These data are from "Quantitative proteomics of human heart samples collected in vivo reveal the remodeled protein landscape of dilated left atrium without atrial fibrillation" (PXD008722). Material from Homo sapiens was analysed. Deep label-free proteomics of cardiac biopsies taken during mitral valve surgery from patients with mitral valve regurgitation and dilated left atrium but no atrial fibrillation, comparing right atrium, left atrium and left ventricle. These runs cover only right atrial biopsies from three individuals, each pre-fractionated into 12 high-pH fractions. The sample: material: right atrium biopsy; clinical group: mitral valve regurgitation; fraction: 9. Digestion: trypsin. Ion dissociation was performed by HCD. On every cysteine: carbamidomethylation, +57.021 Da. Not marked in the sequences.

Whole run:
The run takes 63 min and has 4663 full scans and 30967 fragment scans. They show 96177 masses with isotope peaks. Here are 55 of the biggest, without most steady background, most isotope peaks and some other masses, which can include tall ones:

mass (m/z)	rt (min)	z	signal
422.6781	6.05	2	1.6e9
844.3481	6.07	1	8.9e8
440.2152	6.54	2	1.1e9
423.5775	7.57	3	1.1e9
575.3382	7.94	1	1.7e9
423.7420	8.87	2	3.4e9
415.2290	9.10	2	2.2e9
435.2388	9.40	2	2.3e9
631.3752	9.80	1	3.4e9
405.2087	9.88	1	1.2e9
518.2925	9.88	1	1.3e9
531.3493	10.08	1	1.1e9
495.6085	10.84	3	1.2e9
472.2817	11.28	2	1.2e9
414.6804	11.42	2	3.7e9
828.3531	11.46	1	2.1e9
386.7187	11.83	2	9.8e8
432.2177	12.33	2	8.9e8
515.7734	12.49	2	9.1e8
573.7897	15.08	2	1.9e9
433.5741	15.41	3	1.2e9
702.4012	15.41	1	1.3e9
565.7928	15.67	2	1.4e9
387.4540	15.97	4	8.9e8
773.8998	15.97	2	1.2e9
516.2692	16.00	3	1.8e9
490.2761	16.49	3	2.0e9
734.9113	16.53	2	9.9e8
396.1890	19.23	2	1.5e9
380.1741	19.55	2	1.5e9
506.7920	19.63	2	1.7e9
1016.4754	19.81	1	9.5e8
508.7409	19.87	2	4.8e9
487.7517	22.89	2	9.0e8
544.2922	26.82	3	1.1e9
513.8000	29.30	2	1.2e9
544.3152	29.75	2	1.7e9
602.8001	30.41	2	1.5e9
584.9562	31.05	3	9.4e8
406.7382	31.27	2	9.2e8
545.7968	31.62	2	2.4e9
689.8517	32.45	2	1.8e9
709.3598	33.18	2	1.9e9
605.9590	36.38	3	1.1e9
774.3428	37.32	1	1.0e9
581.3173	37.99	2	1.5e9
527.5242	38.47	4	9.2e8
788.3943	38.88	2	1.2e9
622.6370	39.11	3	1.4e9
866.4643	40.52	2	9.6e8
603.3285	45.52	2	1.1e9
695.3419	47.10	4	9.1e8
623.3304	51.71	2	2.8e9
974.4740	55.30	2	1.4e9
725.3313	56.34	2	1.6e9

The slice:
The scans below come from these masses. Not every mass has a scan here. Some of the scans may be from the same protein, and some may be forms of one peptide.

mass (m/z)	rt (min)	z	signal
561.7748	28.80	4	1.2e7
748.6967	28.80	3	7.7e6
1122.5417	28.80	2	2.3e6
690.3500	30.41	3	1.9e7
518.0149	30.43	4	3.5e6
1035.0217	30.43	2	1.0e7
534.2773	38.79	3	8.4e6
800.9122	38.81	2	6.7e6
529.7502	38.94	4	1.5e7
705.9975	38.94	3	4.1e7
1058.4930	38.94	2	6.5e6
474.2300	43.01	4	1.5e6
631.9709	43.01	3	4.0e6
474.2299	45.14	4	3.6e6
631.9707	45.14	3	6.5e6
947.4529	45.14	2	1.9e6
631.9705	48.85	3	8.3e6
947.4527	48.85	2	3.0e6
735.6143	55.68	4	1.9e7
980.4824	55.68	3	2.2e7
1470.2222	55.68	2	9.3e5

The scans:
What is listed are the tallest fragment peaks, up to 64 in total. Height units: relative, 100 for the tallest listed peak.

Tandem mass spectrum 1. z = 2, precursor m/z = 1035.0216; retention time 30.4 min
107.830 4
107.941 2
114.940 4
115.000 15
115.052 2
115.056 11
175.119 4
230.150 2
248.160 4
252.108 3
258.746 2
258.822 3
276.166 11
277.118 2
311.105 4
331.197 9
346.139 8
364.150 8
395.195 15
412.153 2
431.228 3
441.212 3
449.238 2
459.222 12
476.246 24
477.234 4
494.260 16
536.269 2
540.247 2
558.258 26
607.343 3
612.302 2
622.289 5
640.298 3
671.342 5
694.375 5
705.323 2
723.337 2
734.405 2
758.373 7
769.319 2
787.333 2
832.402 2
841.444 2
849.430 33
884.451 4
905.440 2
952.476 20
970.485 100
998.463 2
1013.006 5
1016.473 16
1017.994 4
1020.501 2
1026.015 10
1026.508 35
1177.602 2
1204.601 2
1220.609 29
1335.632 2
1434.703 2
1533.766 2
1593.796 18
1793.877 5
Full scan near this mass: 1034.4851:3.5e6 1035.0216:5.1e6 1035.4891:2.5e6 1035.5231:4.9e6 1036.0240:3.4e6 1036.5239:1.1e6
Possible peptides:
1. NHQRVVDSLQTSLDAETR (prob. 0.99)
Protein: Myosin-6 (MYH6, P13533)
Fragment matches: precursor-NH3²⁺ at 1026.508, b7 at 849.430, y11 at 1220.609, y4 at 476.246, b14 at 1593.796, y4-NH3 at 459.222, y2 at 276.166, precursor-H2O²⁺ at 1026.015, b16 at 1793.877, y1 at 175.119, b2 at 252.108, y12 at 1335.632, b7-NH3 at 832.402, y13 at 1434.703, b6 at 734.405, b4 at 536.269, y14 at 1533.766, b10 at 1177.602, y9 at 1020.501

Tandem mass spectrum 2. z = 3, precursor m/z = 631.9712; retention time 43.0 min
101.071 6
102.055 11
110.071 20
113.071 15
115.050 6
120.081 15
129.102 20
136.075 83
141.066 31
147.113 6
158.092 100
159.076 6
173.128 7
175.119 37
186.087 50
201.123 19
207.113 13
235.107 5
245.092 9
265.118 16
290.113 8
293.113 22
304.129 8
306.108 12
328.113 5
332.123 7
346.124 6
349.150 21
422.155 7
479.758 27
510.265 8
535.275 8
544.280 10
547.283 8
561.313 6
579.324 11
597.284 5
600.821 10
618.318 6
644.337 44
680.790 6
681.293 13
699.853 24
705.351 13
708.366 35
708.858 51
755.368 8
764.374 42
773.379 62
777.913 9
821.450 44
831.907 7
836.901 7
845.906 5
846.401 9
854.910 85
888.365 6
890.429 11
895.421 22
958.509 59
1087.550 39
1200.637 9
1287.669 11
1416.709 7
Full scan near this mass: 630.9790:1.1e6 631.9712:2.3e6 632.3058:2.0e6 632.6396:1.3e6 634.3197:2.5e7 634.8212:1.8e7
Possible peptides:
1. NAYEESLEHLET[Formyl]FKR (prob. 0.85)
Protein: Myosin-6 (MYH6, P13533) (or a close relative)
Fragment matches: a2 at 158.092, y13²⁺ at 854.910, immonium Y at 136.075, y12²⁺ at 773.379, y7 at 958.509, y11²⁺ at 708.858, b2 at 186.087, y10²⁺ at 644.337, y6 at 821.450, y12-H2O²⁺ at 764.374, y8 at 1087.550, y1 at 175.119, y5 at 708.366, y7²⁺ at 479.758, y11-H2O²⁺ at 699.853, internal YE at 293.113, b3 at 349.150, immonium H at 110.071, internal SL at 201.123, internal YE-CO at 265.118, immonium F at 120.081, internal AY-CO at 207.113, y10 at 1287.669, y4 at 579.324, immonium E at 102.055, y14²⁺ at 890.429, y9²⁺ at 600.821, y8²⁺ at 544.280, y9 at 1200.637, y13-NH3²⁺ at 846.401, y8-H2O²⁺ at 535.275, internal YEE at 422.155, y11 at 1416.709, b3-NH3 at 332.123, internal SL-CO at 173.128, internal EES at 346.124, y4-H2O at 561.313, internal AY at 235.107, y13-H2O²⁺ at 845.906, internal EES-H2O at 328.113

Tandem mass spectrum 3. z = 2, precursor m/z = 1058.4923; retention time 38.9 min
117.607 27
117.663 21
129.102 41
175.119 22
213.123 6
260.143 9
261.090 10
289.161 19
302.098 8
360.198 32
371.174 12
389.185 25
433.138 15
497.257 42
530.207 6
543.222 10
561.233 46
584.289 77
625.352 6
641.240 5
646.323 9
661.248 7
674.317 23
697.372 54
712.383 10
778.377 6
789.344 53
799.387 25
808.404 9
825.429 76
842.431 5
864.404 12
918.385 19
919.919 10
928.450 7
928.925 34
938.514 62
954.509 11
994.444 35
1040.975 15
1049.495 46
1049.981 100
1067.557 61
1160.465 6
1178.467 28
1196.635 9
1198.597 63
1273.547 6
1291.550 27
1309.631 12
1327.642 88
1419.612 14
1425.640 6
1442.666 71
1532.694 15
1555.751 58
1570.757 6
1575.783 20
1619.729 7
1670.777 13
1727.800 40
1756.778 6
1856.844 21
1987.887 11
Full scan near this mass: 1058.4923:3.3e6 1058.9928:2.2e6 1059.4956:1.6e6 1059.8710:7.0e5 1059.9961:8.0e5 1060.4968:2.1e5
Possible peptides:
1. KMEGDLN[Deamidated]EMEIQLSHANR (prob. 0.99)
Protein: Myosin-6 (MYH6, P13533) (or a close relative)
Fragment matches: precursor-NH3²⁺ at 1049.981, y11 at 1327.642, y5 at 584.289, y7 at 825.429, y12 at 1442.666, y10 at 1198.597, y8 at 938.514, y9 at 1067.557, y13 at 1555.751, y6 at 697.372, b7 at 789.344, b5 at 561.233, precursor-H2O²⁺ at 1049.495, y4 at 497.257, y15 at 1727.800, y17²⁺ at 994.444, y16²⁺ at 928.925, y3 at 360.198, b10 at 1178.467, b11 at 1291.550, b3 at 389.185, b6 at 674.317, y1 at 175.119, y16 at 1856.844, b8 at 918.385, y2 at 289.161, internal MEGD at 433.138, b13 at 1532.694, b12 at 1419.612, y14 at 1670.777, y15²⁺ at 864.404, y11-H2O at 1309.631, b3-H2O at 371.174, y17 at 1987.887, y16-H2O²⁺ at 919.919, internal ME at 261.090, b5-H2O at 543.222, b2 at 260.143, y7-NH3 at 808.404, a6 at 646.323, internal EGD at 302.098, b14 at 1619.729, b15 at 1756.778, y13²⁺ at 778.377, b10-H2O at 1160.465, b11-H2O at 1273.547, y12-NH3 at 1425.640

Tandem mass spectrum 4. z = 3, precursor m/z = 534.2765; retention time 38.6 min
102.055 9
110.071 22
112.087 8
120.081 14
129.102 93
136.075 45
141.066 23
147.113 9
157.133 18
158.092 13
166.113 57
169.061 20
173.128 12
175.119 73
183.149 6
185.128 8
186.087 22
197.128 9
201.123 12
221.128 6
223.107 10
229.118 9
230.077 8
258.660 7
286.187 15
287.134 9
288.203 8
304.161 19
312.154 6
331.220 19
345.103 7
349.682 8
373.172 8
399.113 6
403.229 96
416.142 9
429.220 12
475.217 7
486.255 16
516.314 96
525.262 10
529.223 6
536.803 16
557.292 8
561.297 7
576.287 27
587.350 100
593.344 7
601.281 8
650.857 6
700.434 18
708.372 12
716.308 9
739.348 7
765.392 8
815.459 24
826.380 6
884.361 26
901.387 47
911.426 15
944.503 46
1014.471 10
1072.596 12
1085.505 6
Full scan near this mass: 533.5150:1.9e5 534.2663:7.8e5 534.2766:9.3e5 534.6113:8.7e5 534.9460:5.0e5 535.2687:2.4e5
Possible peptides:
1. ANDDLKEN[Deamidated]IAIVER (prob. 0.99)
Protein: Myosin-6 (MYH6, P13533) (or a close relative)
Fragment matches: y5 at 587.350, y3 at 403.229, y4 at 516.314, y1 at 175.119, b8 at 901.387, y8 at 944.503, b8-NH3 at 884.361, y7 at 815.459, b2 at 186.087, b2-NH3 at 169.061, y2 at 304.161, internal IA-CO at 157.133, y6 at 700.434, internal DLKE at 486.255, y9²⁺ at 536.803, a2 at 158.092, internal DL-CO at 201.123, y9 at 1072.596, y12²⁺ at 708.372, b9 at 1014.471, immonium E at 102.055, b4 at 416.142, y2-NH3 at 287.134, internal DL at 229.118, internal ND at 230.077, internal KEN[Deamidated] at 373.172, y13²⁺ at 765.392, internal IA at 185.128, immonium R-NH3 at 112.087, internal NDD at 345.103, y10²⁺ at 593.344, y4²⁺ at 258.660, b4-NH3 at 399.113, b5 at 529.223, b10 at 1085.505, y11²⁺ at 650.857

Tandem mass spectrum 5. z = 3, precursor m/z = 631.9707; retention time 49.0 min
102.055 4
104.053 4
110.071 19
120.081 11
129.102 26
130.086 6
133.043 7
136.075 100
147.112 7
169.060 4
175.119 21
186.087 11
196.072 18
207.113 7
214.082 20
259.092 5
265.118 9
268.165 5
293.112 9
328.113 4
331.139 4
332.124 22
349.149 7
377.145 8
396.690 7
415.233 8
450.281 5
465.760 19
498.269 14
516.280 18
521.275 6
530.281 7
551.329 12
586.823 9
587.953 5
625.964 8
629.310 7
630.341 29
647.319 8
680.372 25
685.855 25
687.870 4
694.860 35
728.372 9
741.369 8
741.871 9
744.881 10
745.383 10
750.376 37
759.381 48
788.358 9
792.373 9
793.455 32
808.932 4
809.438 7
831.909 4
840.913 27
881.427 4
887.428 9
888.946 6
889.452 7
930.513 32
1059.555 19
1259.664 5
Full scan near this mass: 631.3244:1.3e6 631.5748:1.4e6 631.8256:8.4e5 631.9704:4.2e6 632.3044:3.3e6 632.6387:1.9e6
Possible peptides:
1. [Formyl]-NAYEESLEHLETFKR (prob. 0.85)
Protein: Myosin-6 (MYH6, P13533) (or a close relative)
Fragment matches: immonium Y at 136.075, y12²⁺ at 759.381, y12-H2O²⁺ at 750.376, y11²⁺ at 694.860, y6 at 793.455, y7 at 930.513, y10²⁺ at 630.341, y13²⁺ at 840.913, y5 at 680.372, y11-H2O²⁺ at 685.855, y1 at 175.119, b2 at 214.082, immonium H at 110.071, y7²⁺ at 465.760, y8 at 1059.555, b2-H2O at 196.072, y4 at 551.329, immonium F at 120.081, a2 at 186.087, y9²⁺ at 586.823, internal YE-CO at 265.118, internal YE at 293.112, precursor-H2O³⁺ at 625.964, b3 at 377.145, a3 at 349.149, y8²⁺ at 530.281, y8-H2O²⁺ at 521.275, y10 at 1259.664, y3 at 450.281, internal EE at 259.092, y13-H2O²⁺ at 831.909, immonium E at 102.055

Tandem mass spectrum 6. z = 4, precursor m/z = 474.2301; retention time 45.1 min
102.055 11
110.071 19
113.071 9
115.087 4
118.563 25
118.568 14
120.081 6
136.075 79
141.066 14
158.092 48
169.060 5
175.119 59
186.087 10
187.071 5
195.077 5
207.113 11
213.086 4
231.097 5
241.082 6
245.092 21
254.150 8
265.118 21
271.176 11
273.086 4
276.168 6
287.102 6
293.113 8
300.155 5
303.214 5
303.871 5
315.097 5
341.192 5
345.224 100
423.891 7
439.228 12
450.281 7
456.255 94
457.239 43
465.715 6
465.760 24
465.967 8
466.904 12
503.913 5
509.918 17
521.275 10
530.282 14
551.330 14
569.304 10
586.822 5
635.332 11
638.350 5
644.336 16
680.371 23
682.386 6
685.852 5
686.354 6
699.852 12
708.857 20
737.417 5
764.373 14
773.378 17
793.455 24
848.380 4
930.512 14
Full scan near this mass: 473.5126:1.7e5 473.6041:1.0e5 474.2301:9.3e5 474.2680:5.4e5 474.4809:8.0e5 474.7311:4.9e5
The same neutral mass as scan 2, at another charge, but 2 min later. A modification may sit on another residue here, which would move the fragments between the two sites. Shared peaks include scan 2's b2, y1, y10²⁺, y11²⁺ and y12²⁺.
Possible peptides:
1. NAYEES[Formyl]LEHLETFKR (prob. 0.90)
Protein: Myosin-6 (MYH6, P13533) (or a close relative)
Fragment matches: immonium Y at 136.075, y1 at 175.119, a2 at 158.092, y6 at 793.455, y7²⁺ at 465.760, y5 at 680.371, internal YE-CO at 265.118, y11²⁺ at 708.857, immonium H at 110.071, y12²⁺ at 773.378, y10²⁺ at 644.336, y7 at 930.512, y12-H2O²⁺ at 764.373, y8²⁺ at 530.282, y4 at 551.330, y11-H2O²⁺ at 699.852, y10-H2O²⁺ at 635.332, immonium E at 102.055, b2 at 186.087, y8-H2O²⁺ at 521.275, internal YE at 293.113, y3 at 450.281, immonium F at 120.081, y4²⁺ at 276.168, y2 at 303.214, y9²⁺ at 586.822, internal ET at 231.097, b2-NH3 at 169.060, internal ET-H2O at 213.086

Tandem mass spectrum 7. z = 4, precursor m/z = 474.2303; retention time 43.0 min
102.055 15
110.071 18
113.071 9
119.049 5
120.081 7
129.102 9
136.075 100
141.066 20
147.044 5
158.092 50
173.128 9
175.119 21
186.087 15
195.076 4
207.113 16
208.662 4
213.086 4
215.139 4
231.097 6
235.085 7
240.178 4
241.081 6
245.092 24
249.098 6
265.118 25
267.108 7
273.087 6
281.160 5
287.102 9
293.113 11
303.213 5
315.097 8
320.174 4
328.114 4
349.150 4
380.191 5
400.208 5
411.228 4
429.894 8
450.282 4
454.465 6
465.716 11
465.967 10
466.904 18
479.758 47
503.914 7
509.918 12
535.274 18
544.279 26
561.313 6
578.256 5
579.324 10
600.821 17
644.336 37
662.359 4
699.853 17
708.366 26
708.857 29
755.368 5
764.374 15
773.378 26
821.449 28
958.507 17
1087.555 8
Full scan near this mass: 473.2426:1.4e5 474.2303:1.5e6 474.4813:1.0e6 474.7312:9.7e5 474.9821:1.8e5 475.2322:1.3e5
The same neutral mass as scan 2, in a different charge state and at about the same time. The peaks in common include scan 2's y7, y7²⁺, y8, y8²⁺, y9²⁺, y10²⁺, y11²⁺ and y12²⁺.
Possible peptides:
1. NAYEESLEHLET[Formyl]FKR (prob. 0.90)
Protein: Myosin-6 (MYH6, P13533) (or a close relative)
Fragment matches: immonium Y at 136.075, a2 at 158.092, y7²⁺ at 479.758, y10²⁺ at 644.336, y11²⁺ at 708.857, y6 at 821.449, y12²⁺ at 773.378, y8²⁺ at 544.279, y5 at 708.366, internal YE-CO at 265.118, y1 at 175.119, immonium H at 110.071, y8-H2O²⁺ at 535.274, y7 at 958.507, y9²⁺ at 600.821, y11-H2O²⁺ at 699.853, y12-H2O²⁺ at 764.374, b2 at 186.087, immonium E at 102.055, internal YE at 293.113, y4 at 579.324, y10³⁺ at 429.894, y8 at 1087.555, immonium F at 120.081, internal EH at 267.108, internal EH-H2O at 249.098, y4-H2O at 561.313, y2 at 303.213, internal LEH at 380.191, y4-H2O²⁺ at 281.160, y3 at 450.282, b3 at 349.150, y6²⁺ at 411.228, y7³⁺ at 320.174

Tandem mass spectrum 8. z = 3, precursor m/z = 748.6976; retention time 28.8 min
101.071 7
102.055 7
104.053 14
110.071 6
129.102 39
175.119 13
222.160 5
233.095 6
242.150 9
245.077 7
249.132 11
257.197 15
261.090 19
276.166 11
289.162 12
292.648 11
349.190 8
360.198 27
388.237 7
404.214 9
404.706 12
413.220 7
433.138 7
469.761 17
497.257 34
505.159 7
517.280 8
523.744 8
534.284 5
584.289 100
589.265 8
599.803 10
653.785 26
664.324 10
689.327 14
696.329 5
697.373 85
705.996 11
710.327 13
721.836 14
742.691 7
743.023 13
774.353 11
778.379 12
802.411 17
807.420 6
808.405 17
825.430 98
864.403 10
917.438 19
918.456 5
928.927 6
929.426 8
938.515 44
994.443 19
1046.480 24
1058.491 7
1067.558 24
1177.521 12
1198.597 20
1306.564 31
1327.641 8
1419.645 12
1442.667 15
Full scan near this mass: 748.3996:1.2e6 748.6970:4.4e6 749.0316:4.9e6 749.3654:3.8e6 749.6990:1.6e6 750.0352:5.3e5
Compared with scan 3, the neutral mass is about 128.10 Da heavier. Shared peaks include scan 3's y9, y10, y11, y12, y13²⁺, y15²⁺, y16²⁺ and y17²⁺. Shifted by that mass: that scan's b2 to 388.237 (b3 here), b3 to 517.280 (b4 here), b5 to 689.327 (b6 here), b6 to 802.411 (b7 here), b7 to 917.438 (b8 here).
Possible peptides:
1. KKMEGDLN[Deamidated]EMEIQLSHANR (prob. 0.99)
Protein: Myosin-6 (MYH6, P13533) (or a close relative)
Fragment matches: y5 at 584.289, y7 at 825.430, y6 at 697.373, y8 at 938.515, b2²⁺ at 129.102, y4 at 497.257, b11 at 1306.564, y3 at 360.198, b11²⁺ at 653.785, y9 at 1067.558, b9 at 1046.480, y10 at 1198.597, internal ME at 261.090, b8 at 917.438, y17²⁺ at 994.443, y7-NH3 at 808.405, b7 at 802.411, y8²⁺ at 469.761, b2 at 257.197, y12 at 1442.667, immonium M at 104.053, y12²⁺ at 721.836, b6 at 689.327, y1 at 175.119, b12²⁺ at 710.327, precursor-NH3³⁺ at 743.023, y7-NH3²⁺ at 404.706, b12 at 1419.645, b10 at 1177.521, y2 at 289.162, y13²⁺ at 778.379, y18³⁺ at 705.996, b13²⁺ at 774.353, y4²⁺ at 249.132, y5²⁺ at 292.648, y15²⁺ at 864.403, y10²⁺ at 599.803, y11²⁺ at 664.324, y7-H2O²⁺ at 404.214, internal IQ at 242.150, b4 at 517.280, y6²⁺ at 349.190, b10²⁺ at 589.265, y16²⁺ iso1 at 929.426, b9²⁺ at 523.744, y11 at 1327.641, immonium E at 102.055, immonium Q at 101.071, b3 at 388.237, y18²⁺ at 1058.491, internal N[Deamidated]E at 245.077, y7²⁺ at 413.220, internal MEGD at 433.138, precursor-H2O³⁺ at 742.691, internal N[Deamidated]EME at 505.159, immonium H at 110.071, y16²⁺ at 928.927, y7-H2O at 807.420, internal ME-CO at 233.095, y9²⁺ at 534.284

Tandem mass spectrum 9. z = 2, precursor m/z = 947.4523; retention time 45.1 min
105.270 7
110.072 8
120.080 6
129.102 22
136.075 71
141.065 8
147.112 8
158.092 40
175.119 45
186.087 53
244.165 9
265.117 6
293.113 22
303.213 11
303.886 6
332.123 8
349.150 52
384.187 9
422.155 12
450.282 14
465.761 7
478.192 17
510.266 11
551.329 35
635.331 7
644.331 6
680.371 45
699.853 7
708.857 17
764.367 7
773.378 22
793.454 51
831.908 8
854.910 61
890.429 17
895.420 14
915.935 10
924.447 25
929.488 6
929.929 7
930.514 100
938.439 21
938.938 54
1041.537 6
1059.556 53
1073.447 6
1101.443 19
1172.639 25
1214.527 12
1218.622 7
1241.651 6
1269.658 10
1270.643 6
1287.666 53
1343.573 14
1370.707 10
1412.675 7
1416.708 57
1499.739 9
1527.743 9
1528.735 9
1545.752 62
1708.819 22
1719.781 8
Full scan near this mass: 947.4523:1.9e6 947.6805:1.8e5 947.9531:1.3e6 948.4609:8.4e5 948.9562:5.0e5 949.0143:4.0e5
The same neutral mass as scan 5, in a different charge state, but 4 min earlier. A modification may sit on another residue here, which would move the fragments between the two sites. The peaks in common include that scan's y1, y3, y4, y5, y6, y7, y7²⁺ and y8.
Possible peptides:
1. NAYEES[Formyl]LEHLETFKR (prob. 0.90)
Protein: Myosin-6 (MYH6, P13533) (or a close relative)
Fragment matches: y7 at 930.514, immonium Y at 136.075, y12 at 1545.752, y13²⁺ at 854.910, y11 at 1416.708, precursor-NH3²⁺ at 938.938, y10 at 1287.666, b2 at 186.087, y8 at 1059.556, b3 at 349.150, y6 at 793.454, y1 at 175.119, y5 at 680.371, a2 at 158.092, y4 at 551.329, y9 at 1172.639, y12²⁺ at 773.378, y13 at 1708.819, internal YE at 293.113, precursor-H2O²⁺ at 938.439, b9 at 1101.443, b4 at 478.192, y14²⁺ at 890.429, y11²⁺ at 708.857, b11 at 1343.573, y3 at 450.282, internal YEE at 422.155, b10 at 1214.527, y2 at 303.213, y10-H2O at 1269.658, y12-NH3 at 1528.735, y12-H2O at 1527.743, b14 at 1719.781, immonium H at 110.072, b3-NH3 at 332.123, y11-H2O²⁺ at 699.853, y10-H2O²⁺ at 635.331, y7²⁺ at 465.761, y12-H2O²⁺ at 764.367, a9 at 1073.447, internal YE-CO at 265.117, immonium F at 120.080, y8-H2O at 1041.537, y10-NH3 at 1270.643, y10²⁺ at 644.331

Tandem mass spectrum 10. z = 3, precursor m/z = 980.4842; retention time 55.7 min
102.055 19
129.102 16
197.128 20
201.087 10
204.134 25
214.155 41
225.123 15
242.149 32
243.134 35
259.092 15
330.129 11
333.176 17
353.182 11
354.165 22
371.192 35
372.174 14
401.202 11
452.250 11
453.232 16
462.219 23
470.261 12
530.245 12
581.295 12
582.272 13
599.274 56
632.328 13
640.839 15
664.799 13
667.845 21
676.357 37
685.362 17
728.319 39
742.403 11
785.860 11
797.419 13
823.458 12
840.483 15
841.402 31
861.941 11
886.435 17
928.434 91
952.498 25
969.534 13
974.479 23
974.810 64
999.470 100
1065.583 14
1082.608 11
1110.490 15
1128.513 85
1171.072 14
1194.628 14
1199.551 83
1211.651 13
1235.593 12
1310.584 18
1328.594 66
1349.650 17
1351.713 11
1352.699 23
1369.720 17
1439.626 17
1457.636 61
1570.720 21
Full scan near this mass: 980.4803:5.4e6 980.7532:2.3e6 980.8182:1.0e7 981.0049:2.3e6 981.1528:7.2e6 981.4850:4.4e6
Possible peptides:
1. QLEVEKLELQ[Deamidated]SALEEAEASLEHEEGK (prob. 0.98)
Protein: Myosin-6 (MYH6, P13533)
Fragment matches: y9 at 999.470, y8 at 928.434, y10 at 1128.513, y11 at 1199.551, y12 at 1328.594, precursor-NH3³⁺ at 974.810, y13 at 1457.636, y5 at 599.274, a2 at 214.155, y6 at 728.319, b12-H2O²⁺ at 676.357, internal LE at 243.134, b3 at 371.192, b2 at 242.149, y7 at 841.402, b8-NH3 at 952.498, y2 at 204.134, precursor-H2O³⁺ at 974.479, y4 at 462.219, b12-NH3 at 1352.699, b3-NH3 at 354.165, y14 at 1570.720, immonium E at 102.055, y12-H2O at 1310.584, b12²⁺ at 685.362, b12 at 1369.720, y13-H2O at 1439.626, y3 at 333.176, y24²⁺ at 1349.650, y1-H2O at 129.102, b4-NH3 at 453.232, b2-NH3 at 225.123, internal EE at 259.092, b7 at 840.483, b11-H2O²⁺ at 640.839, b9-NH3 at 1065.583, internal ELQ[Deamidated] at 372.174, b10-NH3 at 1194.628, b10 at 1211.651, b14-H2O²⁺ at 797.419, y12²⁺ at 664.799, b5-NH3 at 582.272, b7-NH3 at 823.458, y22²⁺ at 1235.593, b4 at 470.261, b5-H2O at 581.295, b9 at 1082.608, b15-H2O²⁺ at 861.941, b12-H2O at 1351.713, internal EEA at 330.129, b3-H2O at 353.182, internal LQ[Deamidated]SA at 401.202, b4-H2O at 452.250, y14²⁺ at 785.860, internal EA at 201.087

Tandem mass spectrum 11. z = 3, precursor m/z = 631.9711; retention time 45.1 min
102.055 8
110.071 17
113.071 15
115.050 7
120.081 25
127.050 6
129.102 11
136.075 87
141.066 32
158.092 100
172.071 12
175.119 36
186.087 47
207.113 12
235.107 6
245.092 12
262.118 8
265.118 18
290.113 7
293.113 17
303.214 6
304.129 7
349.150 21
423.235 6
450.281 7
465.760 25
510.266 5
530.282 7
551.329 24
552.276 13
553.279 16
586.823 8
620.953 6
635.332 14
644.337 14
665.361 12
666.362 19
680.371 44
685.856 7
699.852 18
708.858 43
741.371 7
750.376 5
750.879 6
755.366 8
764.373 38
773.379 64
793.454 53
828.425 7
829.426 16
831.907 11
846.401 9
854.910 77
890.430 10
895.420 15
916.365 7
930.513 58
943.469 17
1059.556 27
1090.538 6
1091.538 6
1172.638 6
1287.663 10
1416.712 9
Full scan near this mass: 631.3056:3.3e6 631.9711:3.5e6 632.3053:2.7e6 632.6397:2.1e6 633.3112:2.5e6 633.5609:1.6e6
The same neutral mass as scan 6, in a different charge state and at about the same time. Recurring here: scan 6's y6, y7, y7²⁺, y8²⁺, y9²⁺, y10²⁺, y11²⁺ and y12²⁺.
Possible peptides:
1. NAYEES[Formyl]LEHLETFKR (prob. 0.90)
Protein: Myosin-6 (MYH6, P13533) (or a close relative)
Fragment matches: a2 at 158.092, immonium Y at 136.075, y13²⁺ at 854.910, y12²⁺ at 773.379, y7 at 930.513, y6 at 793.454, b2 at 186.087, y5 at 680.371, y11²⁺ at 708.858, y12-H2O²⁺ at 764.373, y1 at 175.119, y8 at 1059.556, immonium F at 120.081, y7²⁺ at 465.760, y4 at 551.329, b3 at 349.150, y11-H2O²⁺ at 699.852, internal YE-CO at 265.118, internal YE at 293.113, immonium H at 110.071, y10²⁺ at 644.337, y10-H2O²⁺ at 635.332, internal AY-CO at 207.113, y10 at 1287.663, y14²⁺ at 890.430, y11 at 1416.712, y13-NH3²⁺ at 846.401, immonium E at 102.055, y9²⁺ at 586.823, y3 at 450.281, y8²⁺ at 530.282, internal AY at 235.107, y9 at 1172.638, y2 at 303.214

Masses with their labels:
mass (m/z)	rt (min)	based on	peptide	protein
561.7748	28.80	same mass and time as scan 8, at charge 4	KKMEGDLN[Deamidated]EMEIQLSHANR	MYH6 (or a close relative)
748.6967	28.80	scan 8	KKMEGDLN[Deamidated]EMEIQLSHANR	MYH6 (or a close relative)
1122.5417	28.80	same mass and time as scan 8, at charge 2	KKMEGDLN[Deamidated]EMEIQLSHANR	MYH6 (or a close relative)
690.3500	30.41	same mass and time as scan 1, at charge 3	NHQRVVDSLQTSLDAETR	MYH6
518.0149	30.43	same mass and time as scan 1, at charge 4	NHQRVVDSLQTSLDAETR	MYH6
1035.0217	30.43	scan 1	NHQRVVDSLQTSLDAETR	MYH6
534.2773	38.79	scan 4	ANDDLKEN[Deamidated]IAIVER	MYH6 (or a close relative)
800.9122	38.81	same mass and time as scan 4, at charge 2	ANDDLKEN[Deamidated]IAIVER	MYH6 (or a close relative)
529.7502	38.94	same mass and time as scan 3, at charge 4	KMEGDLN[Deamidated]EMEIQLSHANR	MYH6 (or a close relative)
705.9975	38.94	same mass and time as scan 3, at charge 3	KMEGDLN[Deamidated]EMEIQLSHANR	MYH6 (or a close relative)
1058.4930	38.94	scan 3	KMEGDLN[Deamidated]EMEIQLSHANR	MYH6 (or a close relative)
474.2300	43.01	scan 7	NAYEESLEHLET[Formyl]FKR	MYH6 (or a close relative)
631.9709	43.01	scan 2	NAYEESLEHLET[Formyl]FKR	MYH6 (or a close relative)
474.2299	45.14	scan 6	NAYEES[Formyl]LEHLETFKR	MYH6 (or a close relative)
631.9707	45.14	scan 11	NAYEES[Formyl]LEHLETFKR	MYH6 (or a close relative)
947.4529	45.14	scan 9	NAYEES[Formyl]LEHLETFKR	MYH6 (or a close relative)
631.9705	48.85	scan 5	[Formyl]-NAYEESLEHLETFKR	MYH6 (or a close relative)
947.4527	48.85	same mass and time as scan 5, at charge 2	[Formyl]-NAYEESLEHLETFKR	MYH6 (or a close relative)
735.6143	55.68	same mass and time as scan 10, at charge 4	QLEVEKLELQ[Deamidated]SALEEAEASLEHEEGK	MYH6
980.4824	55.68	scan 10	QLEVEKLELQ[Deamidated]SALEEAEASLEHEEGK	MYH6
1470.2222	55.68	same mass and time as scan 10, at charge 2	QLEVEKLELQ[Deamidated]SALEEAEASLEHEEGK	MYH6

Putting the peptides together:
- Scans 1, 2, 3, 4, 5, 6, 7, 8, 9, 10 and 11: 6 peptides of Myosin-6 (MYH6, P13533). These scans cover residues 1488-1502, 1534-1559, 1591-1608, 1618-1636 and 1665-1678 of its 1939 residues. 4 of the peptides could also come from a close relative.